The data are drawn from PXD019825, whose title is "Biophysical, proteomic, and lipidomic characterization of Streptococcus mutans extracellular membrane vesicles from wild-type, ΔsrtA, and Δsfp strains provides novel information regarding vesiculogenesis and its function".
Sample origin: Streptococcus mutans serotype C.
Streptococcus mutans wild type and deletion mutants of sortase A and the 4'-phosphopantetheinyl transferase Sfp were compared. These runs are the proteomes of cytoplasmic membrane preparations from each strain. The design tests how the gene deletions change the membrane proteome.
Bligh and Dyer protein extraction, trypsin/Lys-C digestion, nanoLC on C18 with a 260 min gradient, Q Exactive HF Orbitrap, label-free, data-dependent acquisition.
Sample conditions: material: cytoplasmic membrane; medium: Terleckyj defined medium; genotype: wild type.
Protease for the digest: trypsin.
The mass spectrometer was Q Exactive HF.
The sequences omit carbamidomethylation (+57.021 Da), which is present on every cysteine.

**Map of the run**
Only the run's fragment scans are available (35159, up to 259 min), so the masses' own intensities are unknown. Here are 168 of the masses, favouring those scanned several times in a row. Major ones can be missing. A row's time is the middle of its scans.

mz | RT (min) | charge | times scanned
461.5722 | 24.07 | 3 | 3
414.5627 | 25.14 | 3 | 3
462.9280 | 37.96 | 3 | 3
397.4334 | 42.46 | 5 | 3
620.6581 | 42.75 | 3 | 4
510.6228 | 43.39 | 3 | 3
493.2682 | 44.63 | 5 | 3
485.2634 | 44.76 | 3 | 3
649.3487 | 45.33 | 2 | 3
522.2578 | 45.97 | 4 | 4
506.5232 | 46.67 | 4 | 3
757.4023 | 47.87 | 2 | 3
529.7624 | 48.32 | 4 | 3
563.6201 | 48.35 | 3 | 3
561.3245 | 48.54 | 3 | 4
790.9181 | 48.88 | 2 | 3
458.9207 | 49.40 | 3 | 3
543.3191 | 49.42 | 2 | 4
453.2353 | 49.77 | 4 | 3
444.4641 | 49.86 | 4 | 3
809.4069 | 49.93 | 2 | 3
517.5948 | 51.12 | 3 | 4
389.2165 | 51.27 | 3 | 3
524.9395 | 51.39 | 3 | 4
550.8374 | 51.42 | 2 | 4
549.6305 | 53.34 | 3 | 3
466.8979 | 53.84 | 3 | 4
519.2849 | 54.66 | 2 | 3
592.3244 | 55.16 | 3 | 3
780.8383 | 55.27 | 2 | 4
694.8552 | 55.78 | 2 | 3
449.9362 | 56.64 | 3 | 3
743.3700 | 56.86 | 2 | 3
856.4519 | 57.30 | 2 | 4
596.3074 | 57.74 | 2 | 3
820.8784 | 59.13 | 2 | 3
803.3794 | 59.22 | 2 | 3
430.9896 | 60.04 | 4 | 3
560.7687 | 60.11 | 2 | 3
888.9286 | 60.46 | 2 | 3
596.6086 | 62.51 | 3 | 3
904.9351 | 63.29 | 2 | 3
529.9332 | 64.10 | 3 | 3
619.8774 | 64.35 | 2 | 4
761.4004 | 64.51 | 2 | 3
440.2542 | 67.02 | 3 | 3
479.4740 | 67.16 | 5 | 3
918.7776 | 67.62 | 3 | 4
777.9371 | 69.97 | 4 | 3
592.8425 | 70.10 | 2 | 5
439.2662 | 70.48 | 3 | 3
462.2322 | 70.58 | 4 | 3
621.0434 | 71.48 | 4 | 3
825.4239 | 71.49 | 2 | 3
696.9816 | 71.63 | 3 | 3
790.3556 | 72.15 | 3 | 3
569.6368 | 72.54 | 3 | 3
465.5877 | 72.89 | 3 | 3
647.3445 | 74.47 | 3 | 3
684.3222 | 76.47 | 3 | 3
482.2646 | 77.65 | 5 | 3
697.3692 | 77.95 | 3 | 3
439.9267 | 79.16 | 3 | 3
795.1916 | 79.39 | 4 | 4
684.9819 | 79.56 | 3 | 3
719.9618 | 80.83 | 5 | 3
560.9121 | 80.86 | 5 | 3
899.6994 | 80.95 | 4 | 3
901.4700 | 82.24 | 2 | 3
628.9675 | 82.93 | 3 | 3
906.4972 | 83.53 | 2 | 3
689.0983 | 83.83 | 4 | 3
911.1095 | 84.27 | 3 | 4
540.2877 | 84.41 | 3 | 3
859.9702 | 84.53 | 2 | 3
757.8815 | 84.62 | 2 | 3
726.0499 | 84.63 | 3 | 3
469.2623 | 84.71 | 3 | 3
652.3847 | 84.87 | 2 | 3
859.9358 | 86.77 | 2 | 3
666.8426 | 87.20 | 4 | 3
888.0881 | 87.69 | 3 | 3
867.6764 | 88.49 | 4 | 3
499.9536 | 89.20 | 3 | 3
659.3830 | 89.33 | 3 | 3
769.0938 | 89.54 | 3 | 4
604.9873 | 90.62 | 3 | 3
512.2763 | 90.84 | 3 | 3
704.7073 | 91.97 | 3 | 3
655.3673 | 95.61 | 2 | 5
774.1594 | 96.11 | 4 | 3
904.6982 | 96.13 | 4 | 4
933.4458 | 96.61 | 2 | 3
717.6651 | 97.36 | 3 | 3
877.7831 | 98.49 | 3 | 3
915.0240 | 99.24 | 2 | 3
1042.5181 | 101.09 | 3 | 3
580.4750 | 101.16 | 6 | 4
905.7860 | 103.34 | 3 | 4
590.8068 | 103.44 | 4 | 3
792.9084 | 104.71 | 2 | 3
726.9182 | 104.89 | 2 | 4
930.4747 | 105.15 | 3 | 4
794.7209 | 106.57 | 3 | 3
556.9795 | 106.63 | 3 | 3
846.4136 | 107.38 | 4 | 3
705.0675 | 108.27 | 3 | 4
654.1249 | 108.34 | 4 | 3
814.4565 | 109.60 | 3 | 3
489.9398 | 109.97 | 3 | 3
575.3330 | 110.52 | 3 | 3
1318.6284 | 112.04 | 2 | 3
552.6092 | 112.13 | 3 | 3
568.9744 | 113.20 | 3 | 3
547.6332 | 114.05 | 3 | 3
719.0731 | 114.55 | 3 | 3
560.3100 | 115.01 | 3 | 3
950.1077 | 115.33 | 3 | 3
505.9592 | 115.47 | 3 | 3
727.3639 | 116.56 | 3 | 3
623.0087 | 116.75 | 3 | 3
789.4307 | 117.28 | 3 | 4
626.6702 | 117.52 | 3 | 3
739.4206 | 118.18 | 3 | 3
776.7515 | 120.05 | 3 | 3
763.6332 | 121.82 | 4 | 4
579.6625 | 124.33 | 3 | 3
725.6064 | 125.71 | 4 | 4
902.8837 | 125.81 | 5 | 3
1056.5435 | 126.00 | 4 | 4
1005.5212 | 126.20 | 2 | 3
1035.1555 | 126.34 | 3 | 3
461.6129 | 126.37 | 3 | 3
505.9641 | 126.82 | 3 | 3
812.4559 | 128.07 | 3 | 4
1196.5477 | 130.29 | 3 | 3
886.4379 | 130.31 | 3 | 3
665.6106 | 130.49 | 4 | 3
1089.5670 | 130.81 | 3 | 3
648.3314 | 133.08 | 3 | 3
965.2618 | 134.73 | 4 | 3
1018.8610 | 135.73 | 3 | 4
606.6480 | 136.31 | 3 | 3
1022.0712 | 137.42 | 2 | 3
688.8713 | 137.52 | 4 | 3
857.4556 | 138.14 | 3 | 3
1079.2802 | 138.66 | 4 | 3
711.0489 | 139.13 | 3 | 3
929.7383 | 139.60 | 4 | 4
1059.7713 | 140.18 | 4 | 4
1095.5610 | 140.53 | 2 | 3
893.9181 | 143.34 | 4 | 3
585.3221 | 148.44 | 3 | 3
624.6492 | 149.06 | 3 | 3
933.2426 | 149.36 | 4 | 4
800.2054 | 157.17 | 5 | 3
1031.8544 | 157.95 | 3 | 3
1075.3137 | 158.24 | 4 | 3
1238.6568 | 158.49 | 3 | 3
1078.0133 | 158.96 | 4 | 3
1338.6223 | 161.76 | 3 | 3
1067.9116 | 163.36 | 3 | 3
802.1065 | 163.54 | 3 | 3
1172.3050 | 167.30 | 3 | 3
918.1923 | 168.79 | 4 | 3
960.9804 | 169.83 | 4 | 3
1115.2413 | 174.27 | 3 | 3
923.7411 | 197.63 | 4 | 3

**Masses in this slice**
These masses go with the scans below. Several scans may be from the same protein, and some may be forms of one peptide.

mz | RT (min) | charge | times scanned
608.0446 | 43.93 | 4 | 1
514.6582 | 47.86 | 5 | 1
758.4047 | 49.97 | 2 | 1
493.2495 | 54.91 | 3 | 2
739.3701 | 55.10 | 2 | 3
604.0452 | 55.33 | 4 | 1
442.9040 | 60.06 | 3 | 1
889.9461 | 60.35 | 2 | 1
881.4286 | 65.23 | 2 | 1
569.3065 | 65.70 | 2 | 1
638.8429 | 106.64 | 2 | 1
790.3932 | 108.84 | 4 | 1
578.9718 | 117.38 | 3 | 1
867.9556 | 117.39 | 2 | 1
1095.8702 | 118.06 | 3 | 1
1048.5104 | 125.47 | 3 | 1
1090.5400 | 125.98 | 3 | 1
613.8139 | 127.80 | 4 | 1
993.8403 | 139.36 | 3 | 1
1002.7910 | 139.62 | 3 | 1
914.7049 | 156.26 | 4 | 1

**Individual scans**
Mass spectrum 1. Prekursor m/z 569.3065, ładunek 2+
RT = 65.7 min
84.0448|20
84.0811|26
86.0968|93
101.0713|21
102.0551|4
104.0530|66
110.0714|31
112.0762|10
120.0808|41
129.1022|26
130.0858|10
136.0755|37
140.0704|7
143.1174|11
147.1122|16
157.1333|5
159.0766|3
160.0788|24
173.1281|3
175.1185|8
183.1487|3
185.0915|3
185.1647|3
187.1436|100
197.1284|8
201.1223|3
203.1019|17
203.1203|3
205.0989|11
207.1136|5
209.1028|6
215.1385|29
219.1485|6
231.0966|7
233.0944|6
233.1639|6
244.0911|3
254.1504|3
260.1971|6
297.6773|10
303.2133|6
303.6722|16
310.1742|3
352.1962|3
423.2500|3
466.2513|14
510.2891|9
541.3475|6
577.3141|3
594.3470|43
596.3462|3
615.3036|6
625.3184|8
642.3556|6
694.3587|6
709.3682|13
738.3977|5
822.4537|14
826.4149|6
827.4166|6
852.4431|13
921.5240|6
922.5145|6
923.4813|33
Sequences that fit:
* TLANLDSYIK [probable, 90%]
Assigned peaks: 147.1122 = y1, 260.1971 = y2, 510.2891 = y4, 625.3184 = y5, 738.3977 = y6, 852.4431 = y7, 923.4813 = y8, 215.1385 = b2, 129.1022 = y1-H2O, 130.0858 = y1-NH3, 197.1284 = b2-H2O, 187.1436 = a2, 84.0811 = imm(K-NH3), 86.0968 = imm(L/I), 136.0755 = imm(Y)

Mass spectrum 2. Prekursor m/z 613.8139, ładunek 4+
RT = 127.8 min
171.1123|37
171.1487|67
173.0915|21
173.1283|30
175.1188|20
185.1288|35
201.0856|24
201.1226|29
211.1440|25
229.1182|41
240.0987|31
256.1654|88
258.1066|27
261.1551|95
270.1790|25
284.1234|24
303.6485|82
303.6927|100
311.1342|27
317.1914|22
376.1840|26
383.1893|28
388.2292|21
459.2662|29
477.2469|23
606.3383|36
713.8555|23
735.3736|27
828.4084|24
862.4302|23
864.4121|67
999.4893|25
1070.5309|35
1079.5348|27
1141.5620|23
Sequences that fit:
* GVVVAETVEQAVEAAHEMLLDNK [probable, 90%]
Assigned peaks: 261.1551 = y2, 376.1840 = y3, 862.4302 = y7, 999.4893 = y8, 1070.5309 = y9, 1141.5620 = y10, 256.1654 = b3, 270.1790 = int. VVA

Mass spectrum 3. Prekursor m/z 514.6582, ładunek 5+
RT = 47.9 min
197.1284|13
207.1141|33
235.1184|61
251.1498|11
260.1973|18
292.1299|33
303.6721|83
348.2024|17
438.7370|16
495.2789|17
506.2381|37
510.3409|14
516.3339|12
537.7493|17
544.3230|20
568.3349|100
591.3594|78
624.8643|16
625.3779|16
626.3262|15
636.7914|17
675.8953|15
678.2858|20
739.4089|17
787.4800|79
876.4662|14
Sequences that fit:
* RAYDGDKGPNTGGMGAYAPVPHLPK [uncertain, 60%]
* other [uncertain, 40%]
Assigned peaks: 591.3594 = y5, 787.4800 = y7, 506.2381 = b4, 678.2858 = b6, 537.7493 = b10^2+, 292.1299 = int. GAY, 348.2024 = int. PHL, 544.3230 = int. PVPHL

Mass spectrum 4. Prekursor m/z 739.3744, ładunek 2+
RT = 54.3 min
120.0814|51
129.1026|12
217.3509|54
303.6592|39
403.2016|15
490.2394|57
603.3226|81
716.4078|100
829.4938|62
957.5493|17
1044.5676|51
Sequences that fit:
* FDGNSQLLLSNGGR [secure, 99%]
Assigned peaks: 403.2016 = y4, 490.2394 = y5, 603.3226 = y6, 716.4078 = y7, 829.4938 = y8, 957.5493 = y9, 1044.5676 = y10, 120.0814 = imm(F)

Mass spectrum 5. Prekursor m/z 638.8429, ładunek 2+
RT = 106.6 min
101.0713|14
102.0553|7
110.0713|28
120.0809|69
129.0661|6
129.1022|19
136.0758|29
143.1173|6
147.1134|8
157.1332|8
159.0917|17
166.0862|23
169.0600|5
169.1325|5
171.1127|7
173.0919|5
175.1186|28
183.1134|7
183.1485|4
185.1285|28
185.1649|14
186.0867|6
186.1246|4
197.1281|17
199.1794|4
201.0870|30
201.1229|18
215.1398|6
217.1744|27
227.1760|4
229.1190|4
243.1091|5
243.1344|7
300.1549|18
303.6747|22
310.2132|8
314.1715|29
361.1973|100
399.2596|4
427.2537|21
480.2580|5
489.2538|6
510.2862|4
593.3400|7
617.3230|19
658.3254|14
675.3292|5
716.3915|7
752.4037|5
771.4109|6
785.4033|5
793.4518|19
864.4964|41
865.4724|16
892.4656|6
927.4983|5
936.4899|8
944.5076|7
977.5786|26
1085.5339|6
Sequences that fit: unidentified

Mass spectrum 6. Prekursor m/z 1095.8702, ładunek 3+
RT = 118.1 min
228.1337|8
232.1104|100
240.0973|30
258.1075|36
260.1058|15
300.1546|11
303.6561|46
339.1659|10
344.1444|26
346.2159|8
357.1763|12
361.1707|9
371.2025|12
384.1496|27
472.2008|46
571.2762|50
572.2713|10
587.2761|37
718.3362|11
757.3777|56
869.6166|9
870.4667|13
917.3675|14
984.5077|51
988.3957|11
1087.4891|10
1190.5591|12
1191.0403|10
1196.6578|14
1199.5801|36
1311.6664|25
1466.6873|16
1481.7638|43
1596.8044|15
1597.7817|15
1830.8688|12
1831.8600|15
Sequences that fit:
* DVEQVFVAPGNDGM[+15.9949]TLDGLDLVNIGISEHSK [probable, 90%]
Assigned peaks: 371.2025 = y3, 587.2761 = y5, 757.3777 = y7, 870.4667 = y8, 984.5077 = y9, 1196.6578 = y11, 1311.6664 = y12, 1596.8044 = y15, 1199.5801 = y23^2+, 344.1444 = b3, 472.2008 = b4, 571.2762 = b5, 718.3362 = b6, 1190.5591 = y23-H2O^2+, 228.1337 = int. QV, 240.0973 = int. EQ-H2O, 258.1075 = int. EQ, 339.1659 = int. VEQ-H2O, 357.1763 = int. VEQ, 384.1496 = int. PGND

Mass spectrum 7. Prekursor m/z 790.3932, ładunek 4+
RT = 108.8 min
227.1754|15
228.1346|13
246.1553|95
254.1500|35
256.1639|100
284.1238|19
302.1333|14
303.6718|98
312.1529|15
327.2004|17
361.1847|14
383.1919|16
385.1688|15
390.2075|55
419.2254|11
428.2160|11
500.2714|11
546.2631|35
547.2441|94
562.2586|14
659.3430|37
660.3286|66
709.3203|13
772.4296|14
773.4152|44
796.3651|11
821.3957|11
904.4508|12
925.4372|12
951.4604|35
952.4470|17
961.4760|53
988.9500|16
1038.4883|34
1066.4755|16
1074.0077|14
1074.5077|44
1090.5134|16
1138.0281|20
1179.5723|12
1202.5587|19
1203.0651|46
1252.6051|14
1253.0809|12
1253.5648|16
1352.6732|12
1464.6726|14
Sequences that fit:
* GVVVAETVEQAVEAAHEM[+15.9949]LLDNKFGDSGAR [probable, 90%]
Assigned peaks: 246.1553 = y2, 390.2075 = y4, 562.2586 = y6, 709.3203 = y7, 951.4604 = y9, 1066.4755 = y10, 1179.5723 = y11, 988.9500 = y18^2+, 1038.4883 = y19^2+, 1074.0077 = y20^2+, 1138.0281 = y21^2+, 1202.5587 = y22^2+, 256.1639 = b3, 925.4372 = b18-NH3^2+, 284.1238 = int. AET-H2O, 302.1333 = int. AET, 1203.0651 = y22^2+ 13C

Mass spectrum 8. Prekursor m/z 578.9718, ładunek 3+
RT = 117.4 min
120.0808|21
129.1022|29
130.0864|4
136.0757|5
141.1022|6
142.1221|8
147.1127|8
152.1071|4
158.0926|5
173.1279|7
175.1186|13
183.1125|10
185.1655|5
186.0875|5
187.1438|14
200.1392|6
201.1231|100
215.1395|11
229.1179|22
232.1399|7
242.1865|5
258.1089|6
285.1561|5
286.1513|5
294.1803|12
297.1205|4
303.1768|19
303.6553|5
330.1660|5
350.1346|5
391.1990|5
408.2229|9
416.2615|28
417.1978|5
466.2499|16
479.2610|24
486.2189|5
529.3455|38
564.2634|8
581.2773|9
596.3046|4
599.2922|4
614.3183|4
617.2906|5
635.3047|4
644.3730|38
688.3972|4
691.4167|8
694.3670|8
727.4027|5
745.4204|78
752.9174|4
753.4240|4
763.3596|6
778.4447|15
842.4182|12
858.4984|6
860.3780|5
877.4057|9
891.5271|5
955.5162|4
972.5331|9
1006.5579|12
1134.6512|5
Sequences that fit:
* LTSDFAQNITDILAGR [secure, 99%]
Assigned peaks: 175.1186 = y1, 232.1399 = y2, 303.1768 = y3, 416.2615 = y4, 529.3455 = y5, 644.3730 = y6, 745.4204 = y7, 858.4984 = y8, 215.1395 = b2, 417.1978 = b4, 564.2634 = b5, 635.3047 = b6, 763.3596 = b7, 877.4057 = b8, 158.0926 = y1-NH3, 286.1513 = y3-NH3, 727.4027 = y7-H2O, 955.5162 = y9-NH3, 617.2906 = b6-H2O, 860.3780 = b8-NH3, 187.1438 = a2, 330.1660 = int. ITD, 350.1346 = int. SDF, 120.0808 = imm(F)
Another precursor seems to contribute: DLEGALKDISLVANFK [z=3] - 147.1127 = y1, 229.1179 = b2, 294.1803 = y2, 408.2229 = y3, 479.2610 = y4, 486.2189 = b5, 691.4167 = y6, 778.4447 = y7, 891.5271 = y8, 1006.5579 = y9, 1134.6512 = y10

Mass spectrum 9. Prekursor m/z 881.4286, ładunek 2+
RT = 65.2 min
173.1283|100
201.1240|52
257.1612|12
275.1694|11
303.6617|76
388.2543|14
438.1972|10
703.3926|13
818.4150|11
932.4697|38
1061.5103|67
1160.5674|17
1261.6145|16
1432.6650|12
Sequences that fit:
* SLEGNTVENDLSDIQK [secure, 99%]
Assigned peaks: 275.1694 = y2, 388.2543 = y3, 703.3926 = y6, 818.4150 = y7, 932.4697 = y8, 1061.5103 = y9, 1160.5674 = y10, 1261.6145 = y11, 1432.6650 = y13, 201.1240 = b2, 257.1612 = y2-H2O, 173.1283 = a2

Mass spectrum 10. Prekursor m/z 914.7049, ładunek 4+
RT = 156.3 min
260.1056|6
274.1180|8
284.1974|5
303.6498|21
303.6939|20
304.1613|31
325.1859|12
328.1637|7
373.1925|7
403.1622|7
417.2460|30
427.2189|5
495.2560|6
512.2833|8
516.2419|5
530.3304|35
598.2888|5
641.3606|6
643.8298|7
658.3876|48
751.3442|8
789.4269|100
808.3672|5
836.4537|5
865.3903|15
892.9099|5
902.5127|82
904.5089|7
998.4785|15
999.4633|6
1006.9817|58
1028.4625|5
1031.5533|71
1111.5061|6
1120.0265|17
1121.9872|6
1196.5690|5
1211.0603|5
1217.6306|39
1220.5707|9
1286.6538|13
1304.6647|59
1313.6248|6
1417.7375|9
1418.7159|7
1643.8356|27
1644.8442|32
Sequences that fit: no peptide assigned

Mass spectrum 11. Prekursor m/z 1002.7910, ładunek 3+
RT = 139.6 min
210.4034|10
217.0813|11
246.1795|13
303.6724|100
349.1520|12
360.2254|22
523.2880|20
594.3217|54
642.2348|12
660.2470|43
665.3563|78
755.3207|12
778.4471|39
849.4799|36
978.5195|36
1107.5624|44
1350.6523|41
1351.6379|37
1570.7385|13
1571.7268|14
Sequences that fit:
* DTDGDGVIDQYGSLGYGWEEALAAYNVK [probable, 90%]
Assigned peaks: 246.1795 = y2, 360.2254 = y3, 523.2880 = y4, 594.3217 = y5, 665.3563 = y6, 778.4471 = y7, 849.4799 = y8, 978.5195 = y9, 1107.5624 = y10, 1350.6523 = y12, 1570.7385 = y14, 217.0813 = b2, 660.2470 = b7, 642.2348 = b7-H2O, 755.3207 = b8-H2O, 349.1520 = int. QYG

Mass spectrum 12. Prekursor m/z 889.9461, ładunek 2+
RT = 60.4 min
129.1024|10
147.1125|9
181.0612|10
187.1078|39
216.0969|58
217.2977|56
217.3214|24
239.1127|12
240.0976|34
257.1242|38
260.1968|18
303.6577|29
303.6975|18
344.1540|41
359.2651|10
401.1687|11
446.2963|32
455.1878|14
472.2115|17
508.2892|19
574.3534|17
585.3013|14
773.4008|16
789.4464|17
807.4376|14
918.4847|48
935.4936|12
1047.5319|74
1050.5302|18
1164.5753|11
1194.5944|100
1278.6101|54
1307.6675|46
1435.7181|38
Sequences that fit:
* SQQQLFEESQGASVLK [secure, 99%]
Assigned peaks: 147.1125 = y1, 260.1968 = y2, 359.2651 = y3, 446.2963 = y4, 574.3534 = y6, 789.4464 = y8, 918.4847 = y9, 1047.5319 = y10, 1194.5944 = y11, 1307.6675 = y12, 1435.7181 = y13, 216.0969 = b2, 344.1540 = b3, 472.2115 = b4, 585.3013 = b5, 129.1024 = y1-H2O, 773.4008 = y14-H2O^2+, 455.1878 = b4-NH3, 187.1078 = int. SV, 257.1242 = int. QQ

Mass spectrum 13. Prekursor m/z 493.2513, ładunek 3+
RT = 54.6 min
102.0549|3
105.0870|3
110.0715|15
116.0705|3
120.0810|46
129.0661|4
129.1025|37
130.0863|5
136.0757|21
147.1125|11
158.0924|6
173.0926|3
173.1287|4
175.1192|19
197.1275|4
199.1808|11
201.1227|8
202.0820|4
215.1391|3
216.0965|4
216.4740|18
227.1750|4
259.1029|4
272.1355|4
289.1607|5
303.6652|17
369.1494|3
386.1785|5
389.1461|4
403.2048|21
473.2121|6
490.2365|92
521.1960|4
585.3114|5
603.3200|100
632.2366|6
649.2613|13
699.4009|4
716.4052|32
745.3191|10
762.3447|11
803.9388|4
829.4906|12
The same neutral mass as scan 4, in a different charge state and at about the same time. The peaks in common include scan 4's y4, y5, y6, y7 and y8.
Sequences that fit:
* FDGNSQLLLSNGGR [secure, 98%]
Assigned peaks: 175.1192 = y1, 289.1607 = y3, 403.2048 = y4, 490.2365 = y5, 603.3200 = y6, 716.4052 = y7, 829.4906 = y8, 521.1960 = b5, 649.2613 = b6, 762.3447 = b7, 158.0924 = y1-NH3, 272.1355 = y3-NH3, 386.1785 = y4-NH3, 473.2121 = y5-NH3, 585.3114 = y6-H2O, 632.2366 = b6-NH3, 745.3191 = b7-NH3, 173.1287 = int. LS-CO, 199.1808 = int. LL-CO, 201.1227 = int. LS, 202.0820 = int. NS, 216.0965 = int. SQ, 227.1750 = int. LL, 259.1029 = int. GNS, 120.0810 = imm(F)

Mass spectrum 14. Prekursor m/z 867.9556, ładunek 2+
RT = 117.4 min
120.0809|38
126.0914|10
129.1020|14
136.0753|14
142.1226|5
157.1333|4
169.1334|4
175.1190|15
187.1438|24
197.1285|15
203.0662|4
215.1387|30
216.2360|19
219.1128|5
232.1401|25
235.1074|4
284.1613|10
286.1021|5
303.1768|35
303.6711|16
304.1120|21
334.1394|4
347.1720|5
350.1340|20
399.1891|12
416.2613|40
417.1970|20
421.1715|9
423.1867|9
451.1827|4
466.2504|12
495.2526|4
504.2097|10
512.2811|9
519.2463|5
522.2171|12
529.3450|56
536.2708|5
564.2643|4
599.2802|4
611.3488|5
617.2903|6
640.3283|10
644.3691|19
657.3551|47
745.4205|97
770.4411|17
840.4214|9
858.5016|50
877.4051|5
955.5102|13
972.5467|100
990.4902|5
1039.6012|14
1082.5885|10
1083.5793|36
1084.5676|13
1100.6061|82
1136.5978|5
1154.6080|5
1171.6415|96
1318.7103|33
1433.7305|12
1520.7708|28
The same neutral mass as scan 8, at another charge and at about the same time. Shared peaks include scan 8's y1, y2, y3, y4, y5, y6, y7 and y8.
Sequences that fit:
* LTSDFAQNITDILAGR [secure, 99%]
Assigned peaks: 175.1190 = y1, 232.1401 = y2, 303.1768 = y3, 416.2613 = y4, 529.3450 = y5, 644.3691 = y6, 745.4205 = y7, 858.5016 = y8, 972.5467 = y9, 1100.6061 = y10, 1171.6415 = y11, 1318.7103 = y12, 1433.7305 = y13, 1520.7708 = y14, 215.1387 = b2, 417.1970 = b4, 564.2643 = b5, 877.4051 = b8, 990.4902 = b9, 1082.5885 = y10-H2O, 1083.5793 = y10-NH3, 1154.6080 = y11-NH3, 197.1285 = b2-H2O, 284.1613 = b3-H2O, 399.1891 = b4-H2O, 617.2903 = b6-H2O, 187.1438 = a2, 536.2708 = a5, 203.0662 = int. SD, 219.1128 = int. FA, 286.1021 = int. TSD-H2O, 304.1120 = int. TSD, 334.1394 = int. DFA, 347.1720 = int. FAQ, 350.1340 = int. SDF, 421.1715 = int. SDFA, 451.1827 = int. TSDF, 120.0809 = imm(F)

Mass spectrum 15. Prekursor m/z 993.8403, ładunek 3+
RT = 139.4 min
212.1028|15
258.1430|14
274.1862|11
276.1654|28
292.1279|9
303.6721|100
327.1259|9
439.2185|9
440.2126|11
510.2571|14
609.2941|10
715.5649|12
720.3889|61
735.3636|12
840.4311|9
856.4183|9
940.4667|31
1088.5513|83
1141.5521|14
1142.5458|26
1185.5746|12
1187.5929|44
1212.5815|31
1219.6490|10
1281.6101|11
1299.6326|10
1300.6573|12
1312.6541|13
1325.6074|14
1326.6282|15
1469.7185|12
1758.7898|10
Sequences that fit:
* NPDITWLDSGVTLGVVVASNGYPLAYEK selected as M+1 [favoured, 70%]
* NPDITWLDSGVTLGVVVASN[+0.9840]GYPLAYEK [outside chance, 20%]
Assigned peaks (top candidate): 439.2185 = y3, 510.2571 = y4, 720.3889 = y6, 940.4667 = y8, 1141.5521 = y10, 1212.5815 = y11, 1219.6490 = y23^2+, 212.1028 = b2, 327.1259 = b3, 440.2126 = b4, 840.4311 = b7, 1299.6326 = b12, 1469.7185 = b14, 258.1430 = y2-H2O, 1281.6101 = b12-H2O, 1142.5458 = y10 13C

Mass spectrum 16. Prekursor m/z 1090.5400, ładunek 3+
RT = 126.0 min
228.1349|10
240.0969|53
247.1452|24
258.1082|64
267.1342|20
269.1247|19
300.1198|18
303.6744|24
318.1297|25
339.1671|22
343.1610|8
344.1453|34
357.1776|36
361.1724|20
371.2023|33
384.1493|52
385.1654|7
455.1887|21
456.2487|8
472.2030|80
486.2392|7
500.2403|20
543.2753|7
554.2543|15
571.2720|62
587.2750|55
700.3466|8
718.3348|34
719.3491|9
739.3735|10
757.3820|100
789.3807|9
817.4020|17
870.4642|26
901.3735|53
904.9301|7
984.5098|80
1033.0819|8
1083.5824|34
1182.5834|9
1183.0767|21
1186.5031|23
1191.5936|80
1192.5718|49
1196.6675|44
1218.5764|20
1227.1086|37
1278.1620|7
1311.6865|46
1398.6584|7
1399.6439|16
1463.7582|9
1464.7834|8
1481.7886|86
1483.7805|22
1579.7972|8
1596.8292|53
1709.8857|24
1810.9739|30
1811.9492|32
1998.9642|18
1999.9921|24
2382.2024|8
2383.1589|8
Against scan 6, this peptide measures about 15.99 Da lighter. The peaks in common include scan 6's y3, y5, y7, y8, y9, y11, y12 and y15. Moved by the same mass, divided by the ion's charge: scan 6's y23^2+ to 1191.5936.
Sequences that fit:
* DVEQVFVAPGNDGMTLDGLDLVNIGISEHSK [secure, 99%]
Assigned peaks: 371.2023 = y3, 500.2403 = y4, 587.2750 = y5, 757.3820 = y7, 870.4642 = y8, 984.5098 = y9, 1083.5824 = y10, 1196.6675 = y11, 1311.6865 = y12, 1481.7886 = y14, 1596.8292 = y15, 1709.8857 = y16, 1810.9739 = y17, 2382.2024 = y23, 1191.5936 = y23^2+, 1227.1086 = y24^2+, 1463.7582 = y28^2+, 344.1453 = b3, 472.2030 = b4, 571.2720 = b5, 718.3348 = b6, 817.4020 = b7, 739.3735 = y7-H2O, 1464.7834 = y14-NH3, 1579.7972 = y15-NH3, 1182.5834 = y23-H2O^2+, 1183.0767 = y23-NH3^2+, 1218.5764 = y24-NH3^2+, 554.2543 = b5-NH3, 2383.1589 = b23-NH3, 543.2753 = a5, 228.1349 = int. QV, 240.0969 = int. EQ-H2O, 247.1452 = int. VF, 258.1082 = int. EQ, 269.1247 = int. PGN, 339.1671 = int. VEQ-H2O, 357.1776 = int. VEQ, 384.1493 = int. PGND

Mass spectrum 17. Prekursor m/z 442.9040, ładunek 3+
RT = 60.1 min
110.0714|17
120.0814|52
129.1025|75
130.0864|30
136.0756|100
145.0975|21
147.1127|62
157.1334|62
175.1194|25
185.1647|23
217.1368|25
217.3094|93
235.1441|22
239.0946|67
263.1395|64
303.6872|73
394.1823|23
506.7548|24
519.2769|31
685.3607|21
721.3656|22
Sequences that fit:
* VYMLVTTADSVK [probable, 90%]
Assigned peaks: 147.1127 = y1, 519.2769 = y5, 721.3656 = y7, 263.1395 = b2, 394.1823 = b3, 129.1025 = y1-H2O, 130.0864 = y1-NH3, 235.1441 = a2, 136.0756 = imm(Y)

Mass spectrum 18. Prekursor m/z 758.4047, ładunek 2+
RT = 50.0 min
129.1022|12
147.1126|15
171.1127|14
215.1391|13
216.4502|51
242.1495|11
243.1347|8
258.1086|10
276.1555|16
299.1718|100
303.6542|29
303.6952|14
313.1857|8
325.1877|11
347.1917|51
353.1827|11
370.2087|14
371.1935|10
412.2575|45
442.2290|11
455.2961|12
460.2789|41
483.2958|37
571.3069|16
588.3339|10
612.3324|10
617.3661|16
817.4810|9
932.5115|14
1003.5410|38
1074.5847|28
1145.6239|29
Sequences that fit:
* EWVREAREIAEK [favoured, 75%]
* other [outside chance, 25%]
Assigned peaks: 147.1126 = y1, 276.1555 = y2, 347.1917 = y3, 460.2789 = y4, 571.3069 = b4, 129.1022 = y1-H2O

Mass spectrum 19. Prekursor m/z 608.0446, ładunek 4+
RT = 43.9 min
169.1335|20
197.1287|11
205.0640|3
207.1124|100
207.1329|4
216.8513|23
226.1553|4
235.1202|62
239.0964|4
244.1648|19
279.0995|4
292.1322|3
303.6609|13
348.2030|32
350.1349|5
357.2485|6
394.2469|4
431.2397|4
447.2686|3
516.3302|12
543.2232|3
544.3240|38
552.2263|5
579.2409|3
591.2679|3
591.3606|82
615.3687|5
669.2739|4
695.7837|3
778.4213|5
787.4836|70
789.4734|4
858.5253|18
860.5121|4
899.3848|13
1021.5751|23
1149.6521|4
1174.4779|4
Sequences that fit:
* AYDGDKGPNTGGM[+15.9949]GAYAPVPHLPK [probable, 90%]
Assigned peaks: 244.1648 = y2, 357.2485 = y3, 591.3606 = y5, 787.4836 = y7, 394.2469 = y7^2+, 858.5253 = y8, 1021.5751 = y9, 1149.6521 = y11, 350.1349 = b3, 669.2739 = b14^2+, 226.1553 = y2-H2O, 695.7837 = b15-H2O^2+, 207.1124 = a2, 169.1335 = int. PV-CO, 197.1287 = int. PV, 205.0640 = int. GM[+15.9949], 235.1202 = int. PH, 279.0995 = int. YD, 348.2030 = int. PHL, 431.2397 = int. PVPH, 447.2686 = int. VPHL, 544.3240 = int. PVPHL

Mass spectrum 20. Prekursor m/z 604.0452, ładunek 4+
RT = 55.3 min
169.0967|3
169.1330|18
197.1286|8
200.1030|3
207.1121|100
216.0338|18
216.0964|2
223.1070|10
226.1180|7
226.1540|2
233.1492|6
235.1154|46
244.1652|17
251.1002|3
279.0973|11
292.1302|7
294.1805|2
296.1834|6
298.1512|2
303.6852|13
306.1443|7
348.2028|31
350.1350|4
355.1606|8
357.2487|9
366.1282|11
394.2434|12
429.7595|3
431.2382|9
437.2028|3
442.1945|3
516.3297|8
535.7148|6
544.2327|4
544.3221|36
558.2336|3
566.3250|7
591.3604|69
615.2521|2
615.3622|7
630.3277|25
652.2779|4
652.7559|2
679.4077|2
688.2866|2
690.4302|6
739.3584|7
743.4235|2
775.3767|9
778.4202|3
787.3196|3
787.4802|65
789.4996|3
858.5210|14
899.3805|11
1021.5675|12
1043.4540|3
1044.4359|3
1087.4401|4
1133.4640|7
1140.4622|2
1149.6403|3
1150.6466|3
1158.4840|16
Against scan 19, the neutral mass is about 16.00 Da lighter. Recurring here: that scan's b3, y2, y3, y5, y7, y7^2+, y8 and y11.
Sequences that fit:
* AYDGDKGPNTGGMGAYAPVPHLPK [probable, 90%]
Assigned peaks: 244.1652 = y2, 357.2487 = y3, 591.3604 = y5, 296.1834 = y5^2+, 690.4302 = y6, 787.4802 = y7, 394.2434 = y7^2+, 858.5210 = y8, 429.7595 = y8^2+, 1149.6403 = y11, 350.1350 = b3, 226.1540 = y2-H2O, 787.3196 = b8-NH3, 652.7559 = b14-NH3^2+, 688.2866 = b15-NH3^2+, 207.1121 = a2, 169.0967 = int. AP, 169.1330 = int. PV-CO, 197.1286 = int. PV, 216.0964 = int. NT, 251.1002 = int. YD-CO, 279.0973 = int. YD, 292.1302 = int. GAY, 294.1805 = int. PVP, 306.1443 = int. AYA, 348.2028 = int. PHL, 431.2382 = int. PVPH, 544.3221 = int. PVPHL, 558.2336 = int. PNTGGM, 1150.6466 = y11 13C

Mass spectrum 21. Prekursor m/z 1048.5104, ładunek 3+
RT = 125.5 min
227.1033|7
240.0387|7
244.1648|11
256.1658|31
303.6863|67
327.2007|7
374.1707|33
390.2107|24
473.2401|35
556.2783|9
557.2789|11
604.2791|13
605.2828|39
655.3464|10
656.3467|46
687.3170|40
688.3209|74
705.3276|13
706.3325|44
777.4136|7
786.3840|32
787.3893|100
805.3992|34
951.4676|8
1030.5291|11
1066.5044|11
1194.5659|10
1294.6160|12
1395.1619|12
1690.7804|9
Sequences that fit:
* GVVVAETVEQAVEAAHEMLLDNKFGDSGAR selected as M+1 [outside chance, 30%]
* other [favoured, 70%]
Assigned peaks: 390.2107 = y4, 951.4676 = y9, 1066.5044 = y10, 1194.5659 = y22^2+, 1294.6160 = y24^2+, 256.1658 = b3, 787.3893 = b16-NH3^2+, 1030.5291 = b20-NH3^2+, 473.2401 = int. MLLD

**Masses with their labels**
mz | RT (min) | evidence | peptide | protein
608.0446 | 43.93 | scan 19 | AYDGDKGPNTGGM[+15.9949]GAYAPVPHLPK | purD
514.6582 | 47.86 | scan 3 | RAYDGDKGPNTGGMGAYAPVPHLPK (uncertain) | purD, if the peptide is right
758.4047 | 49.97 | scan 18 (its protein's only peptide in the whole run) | EWVREAREIAEK (uncertain) | dgt, if the peptide is right (rests on one peptide)
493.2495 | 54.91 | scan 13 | FDGNSQLLLSNGGR | purD
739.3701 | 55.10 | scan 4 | FDGNSQLLLSNGGR | purD
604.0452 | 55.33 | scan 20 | AYDGDKGPNTGGMGAYAPVPHLPK | purD
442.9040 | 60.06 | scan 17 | VYMLVTTADSVK | purD
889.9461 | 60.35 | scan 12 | SQQQLFEESQGASVLK | Extracellular solute-binding protein (A0AAX1K1Z1)
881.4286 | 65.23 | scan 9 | SLEGNTVENDLSDIQK | Extracellular solute-binding protein (A0AAX1K1Z1)
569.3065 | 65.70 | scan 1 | TLANLDSYIK | Extracellular solute-binding protein (A0AAX1K1Z1)
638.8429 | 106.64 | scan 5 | unlabelled | -
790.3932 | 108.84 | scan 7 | GVVVAETVEQAVEAAHEM[+15.9949]LLDNKFGDSGAR | purD
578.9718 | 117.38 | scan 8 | LTSDFAQNITDILAGR | purD
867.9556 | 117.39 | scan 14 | LTSDFAQNITDILAGR | purD
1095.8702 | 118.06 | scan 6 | DVEQVFVAPGNDGM[+15.9949]TLDGLDLVNIGISEHSK | purD
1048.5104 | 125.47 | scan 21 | GVVVAETVEQAVEAAHEMLLDNKFGDSGAR selected as M+1 (only a guess) | purD, if the peptide is right
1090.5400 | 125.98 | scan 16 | DVEQVFVAPGNDGMTLDGLDLVNIGISEHSK | purD
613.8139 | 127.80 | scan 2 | GVVVAETVEQAVEAAHEMLLDNK | purD
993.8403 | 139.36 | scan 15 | NPDITWLDSGVTLGVVVASNGYPLAYEK selected as M+1 (uncertain) | purD
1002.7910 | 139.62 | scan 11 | DTDGDGVIDQYGSLGYGWEEALAAYNVK | Extracellular solute-binding protein (A0AAX1K1Z1)
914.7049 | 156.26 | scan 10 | unlabelled | -

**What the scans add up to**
- Scans 1, 9, 11 and 12: 4 peptides of Extracellular solute-binding protein (IGS65_008825, A0AAX1K1Z1). These scans cover residues 117-126, 194-221, 341-356 and 413-428 of its 435 residues.
- Scans 2, 4, 6, 7, 8, 13, 14, 15, 16, 17, 19 and 20: 8 peptides of Phosphoribosylamine--glycine ligase (purD, Q8DWJ7). These scans cover residues 24-54, 153-182, 217-240, 301-344 and 365-390 of its 419 residues. Scans 3 and 21 may belong here too.